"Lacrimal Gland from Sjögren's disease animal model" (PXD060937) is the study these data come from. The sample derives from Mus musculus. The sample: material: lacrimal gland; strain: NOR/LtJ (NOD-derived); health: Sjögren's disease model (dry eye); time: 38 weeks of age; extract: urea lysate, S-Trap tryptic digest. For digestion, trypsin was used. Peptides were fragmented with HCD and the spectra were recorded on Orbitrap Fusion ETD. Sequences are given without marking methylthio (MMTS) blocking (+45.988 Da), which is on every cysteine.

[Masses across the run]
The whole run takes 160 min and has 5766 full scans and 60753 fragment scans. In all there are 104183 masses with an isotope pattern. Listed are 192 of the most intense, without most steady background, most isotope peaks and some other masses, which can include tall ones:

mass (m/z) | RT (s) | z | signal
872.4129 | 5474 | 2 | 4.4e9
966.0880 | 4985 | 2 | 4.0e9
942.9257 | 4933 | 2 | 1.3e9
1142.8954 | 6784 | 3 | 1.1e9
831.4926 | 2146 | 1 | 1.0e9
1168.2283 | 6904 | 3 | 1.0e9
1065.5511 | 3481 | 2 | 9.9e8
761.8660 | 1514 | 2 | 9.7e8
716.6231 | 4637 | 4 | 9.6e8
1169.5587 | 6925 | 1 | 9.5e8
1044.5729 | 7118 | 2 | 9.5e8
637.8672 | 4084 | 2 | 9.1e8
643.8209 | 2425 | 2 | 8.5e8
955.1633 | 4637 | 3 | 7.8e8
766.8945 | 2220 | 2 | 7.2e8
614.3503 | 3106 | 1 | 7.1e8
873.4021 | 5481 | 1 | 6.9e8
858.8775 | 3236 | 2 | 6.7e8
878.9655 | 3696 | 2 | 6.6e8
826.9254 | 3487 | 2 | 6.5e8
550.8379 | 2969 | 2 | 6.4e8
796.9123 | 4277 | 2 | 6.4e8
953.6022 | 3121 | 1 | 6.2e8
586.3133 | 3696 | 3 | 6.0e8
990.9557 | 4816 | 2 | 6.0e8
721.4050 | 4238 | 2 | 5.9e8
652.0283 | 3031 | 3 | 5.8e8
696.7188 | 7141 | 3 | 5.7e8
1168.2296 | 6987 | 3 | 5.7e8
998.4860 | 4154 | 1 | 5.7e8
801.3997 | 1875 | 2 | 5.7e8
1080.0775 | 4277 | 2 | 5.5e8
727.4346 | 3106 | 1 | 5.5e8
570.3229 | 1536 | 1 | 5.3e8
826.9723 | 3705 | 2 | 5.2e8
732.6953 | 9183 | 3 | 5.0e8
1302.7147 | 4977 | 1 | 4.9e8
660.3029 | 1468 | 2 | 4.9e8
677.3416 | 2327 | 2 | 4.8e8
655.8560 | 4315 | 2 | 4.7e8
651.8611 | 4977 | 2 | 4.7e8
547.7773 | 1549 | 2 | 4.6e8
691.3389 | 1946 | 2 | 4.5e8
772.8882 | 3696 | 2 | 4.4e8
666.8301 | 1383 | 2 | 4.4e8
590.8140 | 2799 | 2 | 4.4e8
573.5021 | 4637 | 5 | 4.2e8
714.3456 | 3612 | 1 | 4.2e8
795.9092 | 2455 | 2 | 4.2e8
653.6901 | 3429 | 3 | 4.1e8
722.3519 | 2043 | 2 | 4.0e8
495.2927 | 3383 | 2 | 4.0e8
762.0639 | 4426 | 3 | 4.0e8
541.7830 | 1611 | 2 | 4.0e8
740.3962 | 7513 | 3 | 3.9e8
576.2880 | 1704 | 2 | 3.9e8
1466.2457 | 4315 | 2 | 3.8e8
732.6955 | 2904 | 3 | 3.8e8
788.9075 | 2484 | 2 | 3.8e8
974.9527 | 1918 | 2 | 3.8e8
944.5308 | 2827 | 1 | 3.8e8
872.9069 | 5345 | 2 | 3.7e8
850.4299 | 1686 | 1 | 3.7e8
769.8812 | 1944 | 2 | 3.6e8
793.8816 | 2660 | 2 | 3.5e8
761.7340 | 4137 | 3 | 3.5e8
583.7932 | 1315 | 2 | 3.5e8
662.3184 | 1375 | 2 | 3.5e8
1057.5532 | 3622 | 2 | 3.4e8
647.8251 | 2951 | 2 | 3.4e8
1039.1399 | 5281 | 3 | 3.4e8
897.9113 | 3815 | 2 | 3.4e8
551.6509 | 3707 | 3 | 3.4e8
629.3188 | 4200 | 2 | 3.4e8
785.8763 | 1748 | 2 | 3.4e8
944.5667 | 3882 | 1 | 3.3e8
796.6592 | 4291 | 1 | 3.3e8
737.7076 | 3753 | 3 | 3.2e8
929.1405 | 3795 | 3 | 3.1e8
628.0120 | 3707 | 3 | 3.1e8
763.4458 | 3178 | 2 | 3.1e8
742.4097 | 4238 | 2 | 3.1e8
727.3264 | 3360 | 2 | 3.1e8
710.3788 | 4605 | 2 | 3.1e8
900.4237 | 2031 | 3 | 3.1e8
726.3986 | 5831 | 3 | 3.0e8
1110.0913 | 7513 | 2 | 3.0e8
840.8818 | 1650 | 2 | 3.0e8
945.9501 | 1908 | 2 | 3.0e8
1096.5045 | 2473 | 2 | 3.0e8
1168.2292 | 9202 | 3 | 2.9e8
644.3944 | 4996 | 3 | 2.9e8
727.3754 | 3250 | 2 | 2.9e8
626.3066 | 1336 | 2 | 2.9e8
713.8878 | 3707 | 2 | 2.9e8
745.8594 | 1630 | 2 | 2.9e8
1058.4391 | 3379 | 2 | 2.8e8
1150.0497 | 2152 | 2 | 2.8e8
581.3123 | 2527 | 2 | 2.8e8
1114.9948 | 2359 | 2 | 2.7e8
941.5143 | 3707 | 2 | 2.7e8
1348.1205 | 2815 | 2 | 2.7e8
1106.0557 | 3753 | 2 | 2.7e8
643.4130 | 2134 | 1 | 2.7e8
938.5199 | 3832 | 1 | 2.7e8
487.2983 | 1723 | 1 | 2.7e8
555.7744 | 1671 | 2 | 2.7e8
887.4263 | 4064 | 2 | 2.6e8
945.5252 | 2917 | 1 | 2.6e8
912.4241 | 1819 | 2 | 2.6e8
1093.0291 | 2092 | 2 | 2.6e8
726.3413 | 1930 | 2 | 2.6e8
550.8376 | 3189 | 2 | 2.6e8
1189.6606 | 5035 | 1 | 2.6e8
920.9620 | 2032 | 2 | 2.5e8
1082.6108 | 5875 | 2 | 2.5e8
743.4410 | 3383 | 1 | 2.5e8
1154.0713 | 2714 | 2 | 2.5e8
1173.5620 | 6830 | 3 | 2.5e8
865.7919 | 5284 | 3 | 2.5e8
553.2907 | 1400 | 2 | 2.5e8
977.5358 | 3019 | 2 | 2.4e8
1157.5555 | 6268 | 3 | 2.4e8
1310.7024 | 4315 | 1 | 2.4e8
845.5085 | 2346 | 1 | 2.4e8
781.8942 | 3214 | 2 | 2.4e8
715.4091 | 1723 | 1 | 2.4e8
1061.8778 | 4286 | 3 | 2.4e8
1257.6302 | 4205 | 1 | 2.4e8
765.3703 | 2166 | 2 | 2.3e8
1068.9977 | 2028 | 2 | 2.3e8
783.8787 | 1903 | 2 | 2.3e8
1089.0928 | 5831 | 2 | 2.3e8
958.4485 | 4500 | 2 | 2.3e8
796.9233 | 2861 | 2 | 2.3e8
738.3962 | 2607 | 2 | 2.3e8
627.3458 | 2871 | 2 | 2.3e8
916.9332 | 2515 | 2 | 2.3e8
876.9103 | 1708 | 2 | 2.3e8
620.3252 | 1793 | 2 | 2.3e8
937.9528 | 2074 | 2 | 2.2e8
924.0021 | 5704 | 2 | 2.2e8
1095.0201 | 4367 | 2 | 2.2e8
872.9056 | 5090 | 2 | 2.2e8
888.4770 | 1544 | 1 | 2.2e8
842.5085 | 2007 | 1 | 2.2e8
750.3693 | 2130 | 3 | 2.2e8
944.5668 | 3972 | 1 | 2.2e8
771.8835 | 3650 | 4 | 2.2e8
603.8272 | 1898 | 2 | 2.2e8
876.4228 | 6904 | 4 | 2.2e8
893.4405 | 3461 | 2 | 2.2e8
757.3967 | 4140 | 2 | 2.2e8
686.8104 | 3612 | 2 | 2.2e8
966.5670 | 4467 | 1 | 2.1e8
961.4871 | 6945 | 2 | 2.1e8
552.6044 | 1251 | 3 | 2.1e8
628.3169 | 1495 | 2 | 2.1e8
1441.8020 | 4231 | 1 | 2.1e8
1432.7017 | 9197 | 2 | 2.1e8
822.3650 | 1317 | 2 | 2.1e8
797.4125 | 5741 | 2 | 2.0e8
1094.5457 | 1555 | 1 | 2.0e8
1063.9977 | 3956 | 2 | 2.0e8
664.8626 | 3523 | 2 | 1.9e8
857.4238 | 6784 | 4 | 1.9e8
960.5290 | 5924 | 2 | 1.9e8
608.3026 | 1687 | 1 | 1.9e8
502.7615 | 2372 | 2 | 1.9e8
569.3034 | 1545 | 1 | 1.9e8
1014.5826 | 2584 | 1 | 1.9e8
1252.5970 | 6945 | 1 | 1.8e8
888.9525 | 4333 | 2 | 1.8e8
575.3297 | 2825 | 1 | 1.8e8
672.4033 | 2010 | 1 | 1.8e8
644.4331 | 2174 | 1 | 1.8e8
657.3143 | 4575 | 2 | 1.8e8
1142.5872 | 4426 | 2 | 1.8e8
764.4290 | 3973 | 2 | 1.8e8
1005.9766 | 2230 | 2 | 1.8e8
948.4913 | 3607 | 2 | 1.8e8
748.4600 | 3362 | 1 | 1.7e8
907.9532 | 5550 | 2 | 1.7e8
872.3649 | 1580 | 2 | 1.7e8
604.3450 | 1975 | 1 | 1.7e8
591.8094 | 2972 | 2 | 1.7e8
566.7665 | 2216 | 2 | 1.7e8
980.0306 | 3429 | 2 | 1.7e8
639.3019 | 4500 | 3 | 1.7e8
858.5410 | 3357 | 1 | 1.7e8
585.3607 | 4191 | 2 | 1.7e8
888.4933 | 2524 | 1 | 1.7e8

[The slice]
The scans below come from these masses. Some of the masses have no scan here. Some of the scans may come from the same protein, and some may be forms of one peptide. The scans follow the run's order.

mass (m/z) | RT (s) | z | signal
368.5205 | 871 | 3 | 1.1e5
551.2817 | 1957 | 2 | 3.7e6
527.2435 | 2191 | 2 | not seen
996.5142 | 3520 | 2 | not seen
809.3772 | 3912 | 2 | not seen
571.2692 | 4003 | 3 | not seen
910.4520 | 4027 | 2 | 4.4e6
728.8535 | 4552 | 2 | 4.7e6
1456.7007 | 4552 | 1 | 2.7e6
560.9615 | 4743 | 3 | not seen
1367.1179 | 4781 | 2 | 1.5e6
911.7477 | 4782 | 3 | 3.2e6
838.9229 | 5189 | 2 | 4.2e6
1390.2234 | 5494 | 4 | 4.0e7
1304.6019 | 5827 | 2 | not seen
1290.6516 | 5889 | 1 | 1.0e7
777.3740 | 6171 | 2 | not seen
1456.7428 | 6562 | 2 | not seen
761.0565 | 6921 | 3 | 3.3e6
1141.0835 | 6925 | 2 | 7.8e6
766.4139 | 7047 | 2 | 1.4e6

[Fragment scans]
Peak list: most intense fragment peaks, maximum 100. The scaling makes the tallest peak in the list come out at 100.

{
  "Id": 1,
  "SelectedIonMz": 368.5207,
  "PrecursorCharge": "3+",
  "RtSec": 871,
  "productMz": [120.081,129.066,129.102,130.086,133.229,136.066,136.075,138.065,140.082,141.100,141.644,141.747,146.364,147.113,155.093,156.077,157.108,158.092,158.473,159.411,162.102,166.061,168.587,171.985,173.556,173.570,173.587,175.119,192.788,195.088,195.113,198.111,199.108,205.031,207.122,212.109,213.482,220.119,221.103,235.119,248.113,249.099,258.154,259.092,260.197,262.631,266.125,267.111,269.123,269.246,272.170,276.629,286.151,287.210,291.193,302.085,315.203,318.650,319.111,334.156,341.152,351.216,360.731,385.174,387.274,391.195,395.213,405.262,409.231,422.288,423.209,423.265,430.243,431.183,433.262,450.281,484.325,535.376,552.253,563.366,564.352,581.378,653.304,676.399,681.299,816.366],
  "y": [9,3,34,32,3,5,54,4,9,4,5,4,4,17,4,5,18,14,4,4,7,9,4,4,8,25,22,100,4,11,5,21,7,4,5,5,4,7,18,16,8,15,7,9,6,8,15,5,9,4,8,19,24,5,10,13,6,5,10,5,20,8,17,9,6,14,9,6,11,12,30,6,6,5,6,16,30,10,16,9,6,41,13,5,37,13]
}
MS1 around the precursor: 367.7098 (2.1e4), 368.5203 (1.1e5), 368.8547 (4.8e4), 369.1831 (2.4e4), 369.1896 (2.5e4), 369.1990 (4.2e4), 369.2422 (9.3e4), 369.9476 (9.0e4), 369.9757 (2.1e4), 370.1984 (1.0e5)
Call: REHEEYLK (0.99)
Source protein: DDRGK domain-containing protein 1 (Ddrgk1, Q80WW9)
Explained peaks: 147.113: y(1); 260.197: y(2); 423.265: y(3); 286.151: b(2); 423.209: b(3); 212.109: b(3)++; 552.253: b(4); 276.629: b(4)++; 681.299: b(5); 341.152: b(5)++; 129.102: y(1)-H2O; 130.086: y(1)-NH3; 269.123: b(2)-NH3; 258.154: a(2); 395.213: a(3); 653.304: a(5); 136.075: imm(Y)

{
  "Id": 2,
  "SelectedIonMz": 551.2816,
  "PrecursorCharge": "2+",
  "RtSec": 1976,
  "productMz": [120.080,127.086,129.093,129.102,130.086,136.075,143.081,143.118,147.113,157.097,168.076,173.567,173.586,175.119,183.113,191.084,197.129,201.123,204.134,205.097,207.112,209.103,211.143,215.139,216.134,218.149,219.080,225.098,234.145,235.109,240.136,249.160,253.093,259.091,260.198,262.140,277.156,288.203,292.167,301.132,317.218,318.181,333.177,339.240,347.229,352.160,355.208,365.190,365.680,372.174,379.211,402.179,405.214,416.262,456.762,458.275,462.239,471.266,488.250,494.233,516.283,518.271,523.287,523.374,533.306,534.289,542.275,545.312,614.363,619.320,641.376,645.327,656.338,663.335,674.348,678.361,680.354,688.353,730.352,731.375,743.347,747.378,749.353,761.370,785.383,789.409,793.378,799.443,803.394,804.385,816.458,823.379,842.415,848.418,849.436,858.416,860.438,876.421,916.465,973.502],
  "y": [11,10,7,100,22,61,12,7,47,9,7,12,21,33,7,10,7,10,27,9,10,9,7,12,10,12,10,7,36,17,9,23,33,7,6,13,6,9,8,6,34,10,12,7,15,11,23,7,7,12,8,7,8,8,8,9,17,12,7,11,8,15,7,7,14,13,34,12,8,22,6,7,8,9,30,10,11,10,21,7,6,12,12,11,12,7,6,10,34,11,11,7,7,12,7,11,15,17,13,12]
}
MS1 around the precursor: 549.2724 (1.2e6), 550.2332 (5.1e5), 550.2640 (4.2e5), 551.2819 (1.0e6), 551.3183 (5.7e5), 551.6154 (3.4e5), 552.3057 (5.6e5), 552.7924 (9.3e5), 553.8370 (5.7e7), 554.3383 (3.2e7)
Call: QGLEEEQLR (0.99)
Source protein: Trichohyalin (Tchh, A0A0B4J1F9)
Explained peaks: 175.119: y(1); 288.203: y(2); 416.262: y(3); 545.312: y(4); 674.348: y(5); 803.394: y(6); 916.465: y(7); 973.502: y(8); 656.338: y(5)-H2O; 785.383: y(6)-H2O; 168.076: b(2)-H2O; 542.275: prec-H2O++

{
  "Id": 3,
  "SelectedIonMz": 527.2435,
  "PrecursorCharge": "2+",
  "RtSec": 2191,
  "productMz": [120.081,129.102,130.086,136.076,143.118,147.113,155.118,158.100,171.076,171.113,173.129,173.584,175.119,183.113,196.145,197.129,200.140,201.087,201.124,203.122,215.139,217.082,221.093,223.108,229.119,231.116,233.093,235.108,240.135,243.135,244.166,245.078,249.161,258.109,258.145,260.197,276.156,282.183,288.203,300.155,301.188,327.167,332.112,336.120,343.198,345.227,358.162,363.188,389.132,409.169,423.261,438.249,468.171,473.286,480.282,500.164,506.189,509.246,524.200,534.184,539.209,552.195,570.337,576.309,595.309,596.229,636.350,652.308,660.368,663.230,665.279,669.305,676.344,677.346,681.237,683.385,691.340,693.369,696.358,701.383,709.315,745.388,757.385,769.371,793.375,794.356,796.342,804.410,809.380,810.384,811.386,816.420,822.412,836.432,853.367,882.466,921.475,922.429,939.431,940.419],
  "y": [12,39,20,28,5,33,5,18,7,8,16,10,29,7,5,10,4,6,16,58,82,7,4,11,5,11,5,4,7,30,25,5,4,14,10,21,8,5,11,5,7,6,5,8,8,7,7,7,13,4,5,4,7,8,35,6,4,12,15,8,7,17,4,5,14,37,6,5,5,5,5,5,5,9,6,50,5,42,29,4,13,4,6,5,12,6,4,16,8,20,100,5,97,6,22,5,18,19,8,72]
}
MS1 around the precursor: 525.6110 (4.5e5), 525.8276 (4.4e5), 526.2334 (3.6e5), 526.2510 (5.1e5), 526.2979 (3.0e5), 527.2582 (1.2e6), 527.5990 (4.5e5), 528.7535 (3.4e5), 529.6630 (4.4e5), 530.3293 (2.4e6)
Call: LSGSLGAGSCR (0.90)
Source protein: Keratin, type I cytoskeletal 17 (Krt17, Q9QWL7) (or a close relative), a common contaminant
Explained peaks: 175.119: y(1); 468.171: y(4); 539.209: y(5); 596.229: y(6); 709.315: y(7); 796.342: y(8); 853.367: y(9); 201.124: b(2); 258.145: b(3); 183.113: b(2)-H2O; 240.135: b(3)-H2O; 327.167: b(4)-H2O; 173.129: a(2)

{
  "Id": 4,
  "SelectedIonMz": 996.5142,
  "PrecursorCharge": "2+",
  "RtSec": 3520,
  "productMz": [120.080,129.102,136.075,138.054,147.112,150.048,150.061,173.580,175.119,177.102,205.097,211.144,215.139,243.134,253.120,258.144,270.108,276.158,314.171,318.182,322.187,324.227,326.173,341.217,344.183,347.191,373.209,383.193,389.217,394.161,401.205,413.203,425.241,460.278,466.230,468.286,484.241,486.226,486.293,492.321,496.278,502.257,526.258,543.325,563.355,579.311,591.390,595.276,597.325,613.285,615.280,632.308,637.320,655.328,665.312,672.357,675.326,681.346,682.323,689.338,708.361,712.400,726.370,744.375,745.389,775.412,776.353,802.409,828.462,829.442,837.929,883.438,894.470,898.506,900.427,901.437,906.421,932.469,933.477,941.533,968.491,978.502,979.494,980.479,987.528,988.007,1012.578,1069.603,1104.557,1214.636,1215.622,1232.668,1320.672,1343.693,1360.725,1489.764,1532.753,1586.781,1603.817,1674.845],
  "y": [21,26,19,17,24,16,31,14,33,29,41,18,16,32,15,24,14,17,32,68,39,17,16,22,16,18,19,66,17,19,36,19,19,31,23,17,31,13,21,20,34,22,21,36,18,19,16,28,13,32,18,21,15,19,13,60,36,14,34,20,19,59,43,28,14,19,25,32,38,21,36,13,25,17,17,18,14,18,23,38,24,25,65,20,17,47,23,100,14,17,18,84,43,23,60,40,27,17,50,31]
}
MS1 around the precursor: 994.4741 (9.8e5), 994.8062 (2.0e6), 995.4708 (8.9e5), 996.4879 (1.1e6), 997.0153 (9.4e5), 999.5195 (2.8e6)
Call: GFLANEQYGALRPDLAEK (0.99)
Source protein: 5'(3')-deoxyribonucleotidase, cytosolic type (Nt5c, Q9JM14)
Explained peaks: 147.112: y(1); 276.158: y(2); 347.191: y(3); 460.278: y(4); 672.357: y(6); 828.462: y(7); 941.533: y(8); 1012.578: y(9); 1069.603: y(10); 1232.668: y(11); 1360.725: y(12); 1489.764: y(13); 745.389: y(13)++; 1603.817: y(14); 802.409: y(14)++; 1674.845: y(15); 837.929: y(15)++; 894.470: y(16)++; 205.097: b(2); 318.182: b(3); 389.217: b(4); 632.308: b(6); 1320.672: b(12); 1532.753: b(14); 129.102: y(1)-H2O; 258.144: y(2)-H2O; 655.328: y(6)-NH3; 1343.693: y(12)-NH3; 1586.781: y(14)-NH3; 615.280: b(6)-NH3; 177.102: a(2); 988.007: prec-NH3++; 314.171: internal-LAE; 326.173: internal-PDL; 120.080: imm(F); 136.075: imm(Y)

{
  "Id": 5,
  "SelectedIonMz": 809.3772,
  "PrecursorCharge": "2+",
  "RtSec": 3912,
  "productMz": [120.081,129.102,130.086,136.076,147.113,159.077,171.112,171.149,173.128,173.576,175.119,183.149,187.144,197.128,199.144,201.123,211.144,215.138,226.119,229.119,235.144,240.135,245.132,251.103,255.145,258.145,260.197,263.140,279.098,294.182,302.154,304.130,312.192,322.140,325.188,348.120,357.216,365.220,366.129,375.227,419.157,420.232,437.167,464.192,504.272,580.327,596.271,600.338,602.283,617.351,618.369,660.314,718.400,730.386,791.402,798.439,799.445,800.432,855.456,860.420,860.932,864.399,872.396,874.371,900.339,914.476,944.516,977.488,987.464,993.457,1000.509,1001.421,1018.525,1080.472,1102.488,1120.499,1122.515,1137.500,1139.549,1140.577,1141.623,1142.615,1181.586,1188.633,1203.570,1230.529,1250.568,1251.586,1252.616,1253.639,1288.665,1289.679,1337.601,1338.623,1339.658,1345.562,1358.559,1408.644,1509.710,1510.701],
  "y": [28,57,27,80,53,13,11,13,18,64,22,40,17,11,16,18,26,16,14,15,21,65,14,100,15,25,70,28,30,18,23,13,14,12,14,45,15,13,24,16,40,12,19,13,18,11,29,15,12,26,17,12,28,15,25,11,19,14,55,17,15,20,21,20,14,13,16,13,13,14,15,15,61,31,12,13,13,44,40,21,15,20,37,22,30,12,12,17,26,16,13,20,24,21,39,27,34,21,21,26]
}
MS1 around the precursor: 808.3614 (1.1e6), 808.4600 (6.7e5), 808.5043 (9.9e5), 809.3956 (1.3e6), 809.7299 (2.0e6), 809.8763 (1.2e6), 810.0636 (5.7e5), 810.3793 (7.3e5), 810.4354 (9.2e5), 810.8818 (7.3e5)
Call: DYSAYYHTIEDLK (0.99)
Source protein: Keratin, type I cytoskeletal 17 (Krt17, Q9QWL7) (or a close relative), a common contaminant
Explained peaks: 147.113: y(1); 260.197: y(2); 375.227: y(3); 504.272: y(4); 617.351: y(5); 718.400: y(6); 855.456: y(7); 1018.525: y(8); 1181.586: y(9); 1252.616: y(10); 1339.658: y(11); 279.098: b(2); 366.129: b(3); 437.167: b(4); 1358.559: b(11); 129.102: y(1)-H2O; 130.086: y(1)-NH3; 357.216: y(3)-H2O; 1000.509: y(8)-H2O; 348.120: b(3)-H2O; 419.157: b(4)-H2O; 251.103: a(2); 304.130: internal-YSA-H2O; 322.140: internal-YSA; 464.192: internal-YYH; 136.076: imm(Y)

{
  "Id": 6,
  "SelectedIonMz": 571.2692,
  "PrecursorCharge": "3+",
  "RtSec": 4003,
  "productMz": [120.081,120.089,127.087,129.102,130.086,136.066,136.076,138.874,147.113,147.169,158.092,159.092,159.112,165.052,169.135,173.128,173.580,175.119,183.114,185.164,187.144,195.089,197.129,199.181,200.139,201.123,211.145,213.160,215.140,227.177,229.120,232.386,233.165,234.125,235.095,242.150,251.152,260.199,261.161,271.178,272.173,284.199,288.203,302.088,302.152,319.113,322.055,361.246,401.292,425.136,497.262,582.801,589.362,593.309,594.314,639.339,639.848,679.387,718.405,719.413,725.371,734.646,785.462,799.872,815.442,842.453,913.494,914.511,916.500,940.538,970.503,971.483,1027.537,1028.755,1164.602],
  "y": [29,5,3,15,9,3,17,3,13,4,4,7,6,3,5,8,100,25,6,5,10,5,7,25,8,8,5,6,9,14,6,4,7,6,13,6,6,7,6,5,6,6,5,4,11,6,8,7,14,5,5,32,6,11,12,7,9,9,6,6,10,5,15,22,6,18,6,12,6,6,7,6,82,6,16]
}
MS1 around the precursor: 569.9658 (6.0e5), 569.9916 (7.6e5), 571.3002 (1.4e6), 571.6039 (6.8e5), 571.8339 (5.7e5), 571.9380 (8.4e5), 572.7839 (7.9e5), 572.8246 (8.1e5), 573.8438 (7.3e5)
Call: ICGDIHGQYYDLLR (0.99)
Source protein: Serine/threonine-protein phosphatase PP1-alpha catalytic subunit (Ppp1ca, P62137) (or a close relative)
Explained peaks: 175.119: y(1); 288.203: y(2); 401.292: y(3); 679.387: y(5); 842.453: y(6); 970.503: y(7); 1027.537: y(8); 1164.602: y(9); 582.801: y(9)++; 639.339: y(10)++; 725.371: y(12)++; 799.872: y(13)++; 158.092: y(1)-NH3; 271.178: y(2)-NH3; 235.095: a(2); 322.055: internal-CGD; 136.076: imm(Y)

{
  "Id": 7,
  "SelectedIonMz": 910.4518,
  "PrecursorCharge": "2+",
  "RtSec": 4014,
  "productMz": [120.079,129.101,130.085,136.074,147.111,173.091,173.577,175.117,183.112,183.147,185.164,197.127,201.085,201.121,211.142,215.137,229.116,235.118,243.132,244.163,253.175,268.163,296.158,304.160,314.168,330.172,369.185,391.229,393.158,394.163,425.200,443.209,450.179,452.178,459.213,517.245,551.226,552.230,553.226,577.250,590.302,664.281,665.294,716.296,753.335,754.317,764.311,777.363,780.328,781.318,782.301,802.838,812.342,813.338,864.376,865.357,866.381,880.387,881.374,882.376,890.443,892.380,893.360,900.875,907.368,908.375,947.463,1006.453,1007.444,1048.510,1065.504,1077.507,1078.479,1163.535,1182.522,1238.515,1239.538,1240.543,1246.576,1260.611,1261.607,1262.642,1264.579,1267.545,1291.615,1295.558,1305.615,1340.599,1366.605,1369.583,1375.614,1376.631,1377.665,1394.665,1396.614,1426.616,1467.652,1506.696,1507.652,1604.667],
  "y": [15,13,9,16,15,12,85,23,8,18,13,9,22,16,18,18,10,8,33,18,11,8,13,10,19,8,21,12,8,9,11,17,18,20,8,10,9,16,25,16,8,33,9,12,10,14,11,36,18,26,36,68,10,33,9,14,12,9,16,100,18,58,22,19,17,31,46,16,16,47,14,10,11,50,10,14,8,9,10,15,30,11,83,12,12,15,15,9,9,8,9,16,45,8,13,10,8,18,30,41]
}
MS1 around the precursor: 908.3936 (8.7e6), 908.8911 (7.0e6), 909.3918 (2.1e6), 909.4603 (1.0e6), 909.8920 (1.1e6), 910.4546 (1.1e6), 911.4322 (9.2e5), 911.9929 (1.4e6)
Call: EALELTDTGLLSGSEER (0.99)
Source protein: Cytoplasmic dynein 1 heavy chain 1 (Dync1h1, Q9JHU4)
Explained peaks: 175.117: y(1); 304.160: y(2); 577.250: y(5); 664.281: y(6); 777.363: y(7); 890.443: y(8); 947.463: y(9); 1048.510: y(10); 1163.535: y(11); 1264.579: y(12); 1377.665: y(13); 1506.696: y(14); 201.085: b(2); 314.168: b(3); 443.209: b(4); 1246.576: y(12)-H2O; 296.158: b(3)-H2O; 425.200: b(4)-H2O; 173.091: a(2)

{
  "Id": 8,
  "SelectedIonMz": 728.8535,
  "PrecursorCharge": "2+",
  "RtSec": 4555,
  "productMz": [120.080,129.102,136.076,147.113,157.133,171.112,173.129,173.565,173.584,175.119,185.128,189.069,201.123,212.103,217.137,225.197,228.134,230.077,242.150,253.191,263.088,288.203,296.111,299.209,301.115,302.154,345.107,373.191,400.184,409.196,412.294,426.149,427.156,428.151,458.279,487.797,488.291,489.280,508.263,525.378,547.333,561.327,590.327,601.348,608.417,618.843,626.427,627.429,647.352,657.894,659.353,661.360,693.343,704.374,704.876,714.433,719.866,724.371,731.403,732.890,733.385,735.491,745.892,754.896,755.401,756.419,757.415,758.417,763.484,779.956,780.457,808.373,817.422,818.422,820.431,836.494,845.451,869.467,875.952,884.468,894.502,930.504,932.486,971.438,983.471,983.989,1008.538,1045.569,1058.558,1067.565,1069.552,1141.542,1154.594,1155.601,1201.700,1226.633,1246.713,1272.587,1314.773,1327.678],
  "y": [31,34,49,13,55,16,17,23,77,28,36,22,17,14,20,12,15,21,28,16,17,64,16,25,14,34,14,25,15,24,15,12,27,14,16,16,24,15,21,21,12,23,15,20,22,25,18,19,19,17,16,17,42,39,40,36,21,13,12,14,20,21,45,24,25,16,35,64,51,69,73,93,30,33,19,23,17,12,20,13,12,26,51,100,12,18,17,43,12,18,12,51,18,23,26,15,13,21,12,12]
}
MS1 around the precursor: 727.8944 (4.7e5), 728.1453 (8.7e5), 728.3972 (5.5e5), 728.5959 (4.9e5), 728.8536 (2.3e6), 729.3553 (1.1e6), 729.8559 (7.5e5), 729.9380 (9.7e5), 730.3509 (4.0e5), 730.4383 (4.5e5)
Call: ALMGLYN(+0.98)GQVLCK (0.99)
Source protein: Trifunctional enzyme subunit alpha, mitochondrial (Hadha, Q8BMS1)
Explained peaks: 147.113: y(1); 296.111: y(2); 409.196: y(3); 508.263: y(4); 693.343: y(6); 808.373: y(7); 971.438: y(8); 1141.542: y(10); 1272.587: y(11); 185.128: b(2); 373.191: b(4); 129.102: y(1)-H2O; 157.133: a(2); 301.115: internal-N(+0.98)GQ; 302.154: internal-LMG; 400.184: internal-N(+0.98)GQV; 136.076: imm(Y)

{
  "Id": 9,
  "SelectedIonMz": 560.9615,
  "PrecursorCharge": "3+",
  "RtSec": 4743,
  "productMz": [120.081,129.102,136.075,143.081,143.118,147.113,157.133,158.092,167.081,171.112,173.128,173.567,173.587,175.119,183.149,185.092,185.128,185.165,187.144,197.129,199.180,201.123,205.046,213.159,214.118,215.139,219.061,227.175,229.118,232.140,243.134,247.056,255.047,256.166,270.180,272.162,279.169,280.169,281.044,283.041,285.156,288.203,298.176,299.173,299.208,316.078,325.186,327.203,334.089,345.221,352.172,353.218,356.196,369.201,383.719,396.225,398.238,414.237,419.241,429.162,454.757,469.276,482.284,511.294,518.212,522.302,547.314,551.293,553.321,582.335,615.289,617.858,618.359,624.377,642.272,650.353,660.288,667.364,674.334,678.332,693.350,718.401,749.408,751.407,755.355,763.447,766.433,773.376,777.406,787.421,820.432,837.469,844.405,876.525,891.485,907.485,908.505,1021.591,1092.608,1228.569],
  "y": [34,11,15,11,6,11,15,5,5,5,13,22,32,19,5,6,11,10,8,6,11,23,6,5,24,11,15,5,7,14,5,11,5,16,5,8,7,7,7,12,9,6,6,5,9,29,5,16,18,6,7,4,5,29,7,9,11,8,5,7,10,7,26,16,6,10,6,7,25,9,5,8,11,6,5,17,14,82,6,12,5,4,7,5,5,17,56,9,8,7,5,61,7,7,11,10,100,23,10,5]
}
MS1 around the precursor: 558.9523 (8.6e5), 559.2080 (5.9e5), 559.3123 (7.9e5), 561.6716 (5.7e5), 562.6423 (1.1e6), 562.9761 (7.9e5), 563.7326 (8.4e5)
Call: CPSIAAAIAAVNALHGR (0.99)
Source protein: RNA-binding protein 39 (Rbm39, Q8VH51)
Explained peaks: 175.119: y(1); 232.140: y(2); 369.201: y(3); 482.284: y(4); 553.321: y(5); 667.364: y(6); 766.433: y(7); 383.719: y(7)++; 837.469: y(8); 419.241: y(8)++; 908.505: y(9); 454.757: y(9)++; 1021.591: y(10); 511.294: y(10)++; 582.335: y(12)++; 617.858: y(13)++; 247.056: b(2); 334.089: b(3); 518.212: b(5); 660.288: b(7); 773.376: b(8); 844.405: b(9); 158.092: y(1)-NH3; 352.172: y(3)-NH3; 749.408: y(7)-NH3; 891.485: y(9)-NH3; 316.078: b(3)-H2O; 429.162: b(4)-H2O; 642.272: b(7)-H2O; 755.355: b(8)-H2O; 219.061: a(2); 143.081: internal-AA; 143.118: internal-AV-CO; 157.133: internal-IA-CO; 167.081: internal-PS-H2O; 171.112: internal-AV; 173.128: internal-SI-CO; 185.092: internal-PS; 185.128: internal-IA; 201.123: internal-SI; 214.118: internal-VN; 256.166: internal-IAA; 272.162: internal-SIA; 285.156: internal-AVN; 298.176: internal-PSI; 299.173: internal-NAL; 327.203: internal-IAAA; 356.196: internal-AAVN; 398.238: internal-VNAL; 618.359: y(13)++ isotope

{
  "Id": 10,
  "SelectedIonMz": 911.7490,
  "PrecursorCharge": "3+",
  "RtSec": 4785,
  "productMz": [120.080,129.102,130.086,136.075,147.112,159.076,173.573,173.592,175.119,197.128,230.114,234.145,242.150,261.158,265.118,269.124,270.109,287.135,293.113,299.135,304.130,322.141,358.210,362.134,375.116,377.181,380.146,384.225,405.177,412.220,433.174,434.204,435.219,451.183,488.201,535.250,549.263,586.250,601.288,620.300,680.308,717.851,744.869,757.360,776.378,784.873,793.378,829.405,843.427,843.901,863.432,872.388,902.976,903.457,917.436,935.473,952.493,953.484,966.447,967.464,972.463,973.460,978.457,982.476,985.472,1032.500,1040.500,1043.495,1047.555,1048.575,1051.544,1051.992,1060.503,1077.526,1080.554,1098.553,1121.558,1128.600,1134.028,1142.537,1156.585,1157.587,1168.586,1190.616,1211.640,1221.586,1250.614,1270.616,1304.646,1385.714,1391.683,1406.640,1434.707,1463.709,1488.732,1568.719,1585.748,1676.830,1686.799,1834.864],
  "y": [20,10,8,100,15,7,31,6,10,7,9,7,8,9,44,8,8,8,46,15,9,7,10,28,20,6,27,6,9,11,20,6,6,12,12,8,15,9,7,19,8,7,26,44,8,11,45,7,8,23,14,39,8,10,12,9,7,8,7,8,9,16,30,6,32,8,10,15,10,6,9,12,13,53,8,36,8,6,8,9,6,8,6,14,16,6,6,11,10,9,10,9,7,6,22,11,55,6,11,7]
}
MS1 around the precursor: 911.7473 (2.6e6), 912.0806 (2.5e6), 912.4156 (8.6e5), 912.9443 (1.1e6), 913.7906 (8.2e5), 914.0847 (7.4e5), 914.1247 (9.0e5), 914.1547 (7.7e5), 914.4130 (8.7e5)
Call: YESAYGTQFTPCQLLLDHANNSSK (0.99)
Source protein: Trifunctional enzyme subunit alpha, mitochondrial (Hadha, Q8BMS1)
Explained peaks: 147.112: y(1); 234.145: y(2); 435.219: y(4); 549.263: y(5); 620.300: y(6); 757.360: y(7); 872.388: y(8); 985.472: y(9); 1098.553: y(10); 1211.640: y(11); 1585.748: y(14); 793.378: y(14)++; 1686.799: y(15); 843.901: y(15)++; 917.436: y(16)++; 1060.503: y(19)++; 293.113: b(2); 380.146: b(3); 451.183: b(4); 129.102: y(1)-H2O; 130.086: y(1)-NH3; 967.464: y(9)-H2O; 1080.554: y(10)-H2O; 1568.719: y(14)-NH3; 972.463: y(17)-H2O++; 1051.992: y(19)-NH3++; 362.134: b(3)-H2O; 433.174: b(4)-H2O; 265.118: a(2); 159.076: internal-SA; 230.114: internal-TQ; 242.150: internal-QL; 269.124: internal-GTQ-H2O; 287.135: internal-GTQ; 304.130: internal-SAY-H2O; 322.141: internal-SAY; 375.116: internal-PCQ; 377.181: internal-TQF; 434.204: internal-GTQF; 488.201: internal-PCQL; 601.288: internal-PCQLL; 120.080: imm(F); 136.075: imm(Y)

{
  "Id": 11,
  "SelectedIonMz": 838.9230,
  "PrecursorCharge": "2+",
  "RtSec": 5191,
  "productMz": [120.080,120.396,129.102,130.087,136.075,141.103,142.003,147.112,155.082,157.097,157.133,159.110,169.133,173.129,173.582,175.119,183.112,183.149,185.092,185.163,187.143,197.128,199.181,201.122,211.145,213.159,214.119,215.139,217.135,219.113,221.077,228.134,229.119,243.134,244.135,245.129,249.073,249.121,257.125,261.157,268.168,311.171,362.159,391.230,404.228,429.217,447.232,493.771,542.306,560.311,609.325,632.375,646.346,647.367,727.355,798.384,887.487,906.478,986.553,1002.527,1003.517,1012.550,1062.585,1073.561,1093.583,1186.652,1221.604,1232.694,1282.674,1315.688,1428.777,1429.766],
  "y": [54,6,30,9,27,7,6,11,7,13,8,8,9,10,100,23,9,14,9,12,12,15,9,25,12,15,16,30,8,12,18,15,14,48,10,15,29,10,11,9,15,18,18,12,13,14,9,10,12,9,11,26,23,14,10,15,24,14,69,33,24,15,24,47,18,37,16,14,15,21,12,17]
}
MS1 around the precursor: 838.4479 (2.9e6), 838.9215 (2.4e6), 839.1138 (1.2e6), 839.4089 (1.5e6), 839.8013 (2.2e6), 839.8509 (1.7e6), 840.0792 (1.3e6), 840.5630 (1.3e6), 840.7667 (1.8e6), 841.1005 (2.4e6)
Call: CVLELADQILETQR (0.99)
Source protein: Intercellular adhesion molecule 1 (Icam1, P13597)
Explained peaks: 175.119: y(1); 404.228: y(3); 646.346: y(5); 887.487: y(7); 1002.527: y(8); 1073.561: y(9); 1186.652: y(10); 1315.688: y(11); 1428.777: y(12); 249.073: b(2); 362.159: b(3); 221.077: a(2)

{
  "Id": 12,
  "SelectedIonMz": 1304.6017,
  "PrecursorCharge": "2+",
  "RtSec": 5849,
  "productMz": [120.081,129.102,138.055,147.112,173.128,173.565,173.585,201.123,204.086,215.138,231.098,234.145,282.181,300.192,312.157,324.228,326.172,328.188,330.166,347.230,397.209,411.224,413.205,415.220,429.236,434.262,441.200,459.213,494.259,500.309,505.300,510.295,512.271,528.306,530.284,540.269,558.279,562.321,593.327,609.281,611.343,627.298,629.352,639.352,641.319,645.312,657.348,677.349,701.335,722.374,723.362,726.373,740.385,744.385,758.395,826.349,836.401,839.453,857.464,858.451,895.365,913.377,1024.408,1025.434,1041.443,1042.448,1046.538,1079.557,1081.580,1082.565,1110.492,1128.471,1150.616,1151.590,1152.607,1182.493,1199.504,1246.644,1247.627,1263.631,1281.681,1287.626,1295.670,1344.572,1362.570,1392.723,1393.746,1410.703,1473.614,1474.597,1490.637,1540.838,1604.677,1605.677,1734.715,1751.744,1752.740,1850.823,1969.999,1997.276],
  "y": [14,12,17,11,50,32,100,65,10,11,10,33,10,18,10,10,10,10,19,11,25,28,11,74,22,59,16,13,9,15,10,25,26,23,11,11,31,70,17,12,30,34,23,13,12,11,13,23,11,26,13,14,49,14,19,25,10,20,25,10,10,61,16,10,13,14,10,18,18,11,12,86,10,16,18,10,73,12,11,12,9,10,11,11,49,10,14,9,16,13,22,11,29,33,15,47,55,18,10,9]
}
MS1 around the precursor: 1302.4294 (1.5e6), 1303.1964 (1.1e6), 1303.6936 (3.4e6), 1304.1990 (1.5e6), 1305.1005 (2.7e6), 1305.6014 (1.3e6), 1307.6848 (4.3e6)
Call: SIVDITEVFNQYASQSCDGASLSK (0.99)
Source protein: Trichohyalin (Tchh, A0A0B4J1F9)
Explained peaks: 147.112: y(1); 234.145: y(2); 347.230: y(3); 434.262: y(4); 505.300: y(5); 562.321: y(6); 677.349: y(7); 826.349: y(8); 913.377: y(9); 1041.443: y(10); 1128.471: y(11); 1199.504: y(12); 1362.570: y(13); 1490.637: y(14); 1604.677: y(15); 1751.744: y(16); 1850.823: y(17); 201.123: b(2); 300.192: b(3); 415.220: b(4); 528.306: b(5); 629.352: b(6); 758.395: b(7); 857.464: b(8); 1246.644: b(11); 129.102: y(1)-H2O; 895.365: y(9)-H2O; 1024.408: y(10)-NH3; 1344.572: y(13)-H2O; 1473.614: y(14)-NH3; 1734.715: y(16)-NH3; 282.181: b(3)-H2O; 397.209: b(4)-H2O; 510.295: b(5)-H2O; 611.343: b(6)-H2O; 740.385: b(7)-H2O; 839.453: b(8)-H2O; 173.128: a(2); 500.309: a(5); 215.138: internal-IT; 231.098: internal-TE; 312.157: internal-DIT-H2O; 328.188: internal-IVD; 330.166: internal-DIT; 429.236: internal-VDIT; 459.213: internal-DITE; 120.081: imm(F); 1042.448: y(10) isotope; 1605.677: y(15) isotope; 1752.740: y(16) isotope

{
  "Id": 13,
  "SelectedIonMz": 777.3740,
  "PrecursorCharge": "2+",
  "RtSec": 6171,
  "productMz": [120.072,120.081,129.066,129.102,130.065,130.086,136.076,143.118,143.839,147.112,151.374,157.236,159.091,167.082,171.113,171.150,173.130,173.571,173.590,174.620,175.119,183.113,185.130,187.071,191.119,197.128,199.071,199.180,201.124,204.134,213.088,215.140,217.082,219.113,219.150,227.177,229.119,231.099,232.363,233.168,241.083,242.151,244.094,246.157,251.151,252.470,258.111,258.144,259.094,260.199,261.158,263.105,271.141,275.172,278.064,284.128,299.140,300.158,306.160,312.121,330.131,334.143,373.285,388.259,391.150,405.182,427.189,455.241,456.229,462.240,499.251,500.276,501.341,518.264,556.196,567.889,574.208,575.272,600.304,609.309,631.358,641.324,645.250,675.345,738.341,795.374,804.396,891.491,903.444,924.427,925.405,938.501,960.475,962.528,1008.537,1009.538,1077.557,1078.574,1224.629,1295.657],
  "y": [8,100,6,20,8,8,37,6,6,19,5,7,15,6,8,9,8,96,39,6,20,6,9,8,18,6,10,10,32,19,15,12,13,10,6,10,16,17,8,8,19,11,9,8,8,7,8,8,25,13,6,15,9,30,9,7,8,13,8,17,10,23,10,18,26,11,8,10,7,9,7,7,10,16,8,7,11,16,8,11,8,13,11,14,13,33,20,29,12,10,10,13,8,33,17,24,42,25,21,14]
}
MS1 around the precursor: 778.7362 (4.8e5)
Call: EEAFDAICQLIAGK (0.99)
Source protein: Tubulin polymerization-promoting protein family member 3 (Tppp3, Q9CRB6)
Explained peaks: 147.112: y(1); 204.134: y(2); 275.172: y(3); 388.259: y(4); 501.341: y(5); 891.491: y(8); 962.528: y(9); 1077.557: y(10); 1224.629: y(11); 1295.657: y(12); 259.094: b(2); 330.131: b(3); 129.102: y(1)-H2O; 130.086: y(1)-NH3; 258.144: y(3)-NH3; 241.083: b(2)-H2O; 312.121: b(3)-H2O; 574.208: b(5)-H2O; 645.250: b(6)-H2O; 231.099: a(2); 242.151: internal-IAG; 300.158: internal-DAI; 334.143: internal-AFD; 391.150: internal-ICQ; 405.182: internal-AFDA; 120.081: imm(F)
Likely co-fragmented peptide: AFVHWYVGEGMEEGEFSEAR [z=3] - 175.119: y(1); 219.113: b(2); 246.157: y(2); 455.241: b(4); 641.324: b(5); 738.341: y(6); 960.475: b(8)

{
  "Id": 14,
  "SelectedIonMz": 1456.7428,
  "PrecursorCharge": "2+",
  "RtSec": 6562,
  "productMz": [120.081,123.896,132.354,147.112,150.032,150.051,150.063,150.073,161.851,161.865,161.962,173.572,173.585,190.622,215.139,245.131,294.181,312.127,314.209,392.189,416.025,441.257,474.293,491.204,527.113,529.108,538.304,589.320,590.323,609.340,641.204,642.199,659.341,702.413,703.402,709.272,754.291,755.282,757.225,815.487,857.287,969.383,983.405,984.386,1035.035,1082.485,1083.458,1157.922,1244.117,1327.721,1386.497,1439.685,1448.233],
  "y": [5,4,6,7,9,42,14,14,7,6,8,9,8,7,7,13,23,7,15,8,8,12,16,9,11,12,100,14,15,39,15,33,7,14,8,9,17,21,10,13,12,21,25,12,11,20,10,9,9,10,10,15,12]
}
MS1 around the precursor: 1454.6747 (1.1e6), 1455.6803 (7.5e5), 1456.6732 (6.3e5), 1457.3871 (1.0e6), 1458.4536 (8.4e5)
Call: VLTLSEDSPYETLHSFISNAVAPFFK (0.90)
Source protein: Cytoplasmic dynein 1 heavy chain 1 (Dync1h1, Q9JHU4)
Explained peaks: 147.112: y(1); 294.181: y(2); 441.257: y(3); 538.304: y(4); 609.340: y(5); 1327.721: y(12); 314.209: b(3); 1448.233: prec-NH3++; 120.081: imm(F)

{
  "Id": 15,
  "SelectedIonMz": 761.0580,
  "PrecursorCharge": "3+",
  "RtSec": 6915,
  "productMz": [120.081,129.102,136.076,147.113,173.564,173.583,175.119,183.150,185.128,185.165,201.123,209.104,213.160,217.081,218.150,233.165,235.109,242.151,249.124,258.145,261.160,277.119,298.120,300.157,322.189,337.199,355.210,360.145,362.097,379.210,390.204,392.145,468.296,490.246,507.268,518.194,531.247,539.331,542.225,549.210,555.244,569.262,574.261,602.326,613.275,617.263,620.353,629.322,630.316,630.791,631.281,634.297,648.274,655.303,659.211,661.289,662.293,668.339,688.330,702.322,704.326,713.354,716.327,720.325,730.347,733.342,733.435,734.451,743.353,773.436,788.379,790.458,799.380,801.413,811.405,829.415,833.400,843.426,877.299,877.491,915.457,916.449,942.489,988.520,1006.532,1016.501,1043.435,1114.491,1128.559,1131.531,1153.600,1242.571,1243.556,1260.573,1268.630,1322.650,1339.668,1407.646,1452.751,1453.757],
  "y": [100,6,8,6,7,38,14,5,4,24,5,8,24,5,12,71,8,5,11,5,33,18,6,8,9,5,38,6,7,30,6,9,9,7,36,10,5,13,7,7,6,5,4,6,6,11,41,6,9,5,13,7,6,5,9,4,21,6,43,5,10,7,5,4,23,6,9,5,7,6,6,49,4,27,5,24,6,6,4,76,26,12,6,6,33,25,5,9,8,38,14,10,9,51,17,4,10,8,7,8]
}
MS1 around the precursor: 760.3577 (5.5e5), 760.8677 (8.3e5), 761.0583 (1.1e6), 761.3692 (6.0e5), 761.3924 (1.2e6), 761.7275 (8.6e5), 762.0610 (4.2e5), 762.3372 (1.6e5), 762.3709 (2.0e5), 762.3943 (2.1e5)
Call: VLVDMDGVLADFESGLLQGFR (0.99)
Source protein: 5'(3')-deoxyribonucleotidase, cytosolic type (Nt5c, Q9JM14)
Explained peaks: 175.119: y(1); 322.189: y(2); 379.210: y(3); 507.268: y(4); 620.353: y(5); 733.435: y(6); 790.458: y(7); 877.491: y(8); 1006.532: y(9); 1153.600: y(10); 1268.630: y(11); 1339.668: y(12); 1452.751: y(13); 213.160: b(2); 730.347: b(7); 829.415: b(8); 1128.559: b(11); 490.246: y(4)-NH3; 773.436: y(7)-NH3; 988.520: y(9)-H2O; 1322.650: y(12)-NH3; 811.405: b(8)-H2O; 185.165: a(2); 185.128: internal-LA; 217.081: internal-ES; 242.151: internal-LQ; 249.124: internal-FE-CO; 258.145: internal-SGL; 277.119: internal-FE; 300.157: internal-LAD; 392.145: internal-DFE; 120.081: imm(F); 1453.757: y(13) isotope

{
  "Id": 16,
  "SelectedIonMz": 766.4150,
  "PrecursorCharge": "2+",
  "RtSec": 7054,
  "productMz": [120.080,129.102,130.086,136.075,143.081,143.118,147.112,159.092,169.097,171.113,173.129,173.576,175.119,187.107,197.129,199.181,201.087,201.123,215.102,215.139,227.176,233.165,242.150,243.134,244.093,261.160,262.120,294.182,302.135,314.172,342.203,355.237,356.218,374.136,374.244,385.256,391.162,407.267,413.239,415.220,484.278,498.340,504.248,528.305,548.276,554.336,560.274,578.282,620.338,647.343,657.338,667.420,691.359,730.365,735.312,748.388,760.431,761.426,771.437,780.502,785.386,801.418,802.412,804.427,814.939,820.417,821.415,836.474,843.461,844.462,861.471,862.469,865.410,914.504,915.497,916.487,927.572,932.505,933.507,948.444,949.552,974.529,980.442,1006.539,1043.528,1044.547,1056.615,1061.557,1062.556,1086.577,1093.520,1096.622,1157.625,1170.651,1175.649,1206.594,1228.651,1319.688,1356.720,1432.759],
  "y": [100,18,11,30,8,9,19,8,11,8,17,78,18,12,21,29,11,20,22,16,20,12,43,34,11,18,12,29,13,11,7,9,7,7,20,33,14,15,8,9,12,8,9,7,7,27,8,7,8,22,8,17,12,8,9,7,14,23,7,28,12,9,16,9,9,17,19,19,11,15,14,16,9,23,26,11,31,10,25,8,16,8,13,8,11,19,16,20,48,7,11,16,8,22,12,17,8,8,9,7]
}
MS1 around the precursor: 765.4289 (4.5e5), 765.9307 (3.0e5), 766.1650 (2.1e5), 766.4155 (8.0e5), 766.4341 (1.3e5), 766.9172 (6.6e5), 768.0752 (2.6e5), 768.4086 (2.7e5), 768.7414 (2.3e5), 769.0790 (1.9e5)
Call: VDFNEFLLFLFK (0.99)
Source protein: Trichohyalin (Tchh, A0A0B4J1F9)
Explained peaks: 147.112: y(1); 294.182: y(2); 407.267: y(3); 554.336: y(4); 667.420: y(5); 780.502: y(6); 927.572: y(7); 1056.615: y(8); 1170.651: y(9); 1432.759: y(11); 215.102: b(2); 865.410: b(7); 129.102: y(1)-H2O; 130.086: y(1)-NH3; 187.107: a(2); 374.244: internal-FLL; 391.162: internal-FNE; 504.248: internal-NEFL; 120.080: imm(F)

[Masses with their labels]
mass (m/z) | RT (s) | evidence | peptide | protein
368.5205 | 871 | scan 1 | REHEEYLK | Ddrgk1
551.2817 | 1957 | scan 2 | QGLEEEQLR | Tchh
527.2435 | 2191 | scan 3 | LSGSLGAGSCR | Krt17 (or a close relative), a contaminant
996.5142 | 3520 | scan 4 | GFLANEQYGALRPDLAEK | Nt5c
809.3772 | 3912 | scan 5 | DYSAYYHTIEDLK | Krt17 (or a close relative), a contaminant
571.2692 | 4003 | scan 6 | ICGDIHGQYYDLLR | Ppp1ca (or a close relative)
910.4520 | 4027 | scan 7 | EALELTDTGLLSGSEER | Dync1h1
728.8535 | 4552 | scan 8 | ALMGLYN(+0.98)GQVLCK | Hadha
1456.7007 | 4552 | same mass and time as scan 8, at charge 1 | ALMGLYN(+0.98)GQVLCK | Hadha
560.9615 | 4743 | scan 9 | CPSIAAAIAAVNALHGR | Rbm39
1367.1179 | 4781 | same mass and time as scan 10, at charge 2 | YESAYGTQFTPCQLLLDHANNSSK | Hadha
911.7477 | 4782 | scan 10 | YESAYGTQFTPCQLLLDHANNSSK | Hadha
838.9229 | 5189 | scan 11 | CVLELADQILETQR | Icam1
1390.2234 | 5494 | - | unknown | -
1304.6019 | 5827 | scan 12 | SIVDITEVFNQYASQSCDGASLSK | Tchh
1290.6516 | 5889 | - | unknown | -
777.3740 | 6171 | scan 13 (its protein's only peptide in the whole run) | EEAFDAICQLIAGK | Tppp3 (rests on one peptide)
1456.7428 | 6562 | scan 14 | VLTLSEDSPYETLHSFISNAVAPFFK | Dync1h1
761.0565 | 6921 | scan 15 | VLVDMDGVLADFESGLLQGFR | Nt5c
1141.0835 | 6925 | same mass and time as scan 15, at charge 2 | VLVDMDGVLADFESGLLQGFR | Nt5c
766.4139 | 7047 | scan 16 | VDFNEFLLFLFK | Tchh

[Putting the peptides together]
- Scans 2, 12 and 16: 3 peptides of Trichohyalin (Tchh, A0A0B4J1F9). These scans cover residues 7-30, 69-80 and 1110-1118 of its 1599 residues.
- Scans 3 and 5: 2 peptides of Keratin, type I cytoskeletal 17 (Krt17, Q9QWL7), a common contaminant. These scans cover residues 31-41 and 130-142 of its 433 residues.
- Scans 4 and 15: 2 peptides of 5'(3')-deoxyribonucleotidase, cytosolic type (Nt5c, Q9JM14). These scans cover residues 9-29 and 45-62 of its 200 residues.
- Scans 7 and 14: 2 peptides of Cytoplasmic dynein 1 heavy chain 1 (Dync1h1, Q9JHU4). These scans cover residues 135-160 and 1300-1316 of its 4644 residues.
- Scans 8 and 10: 2 peptides of Trifunctional enzyme subunit alpha, mitochondrial (Hadha, Q8BMS1). These scans cover residues 338-350 and 736-759 of its 763 residues.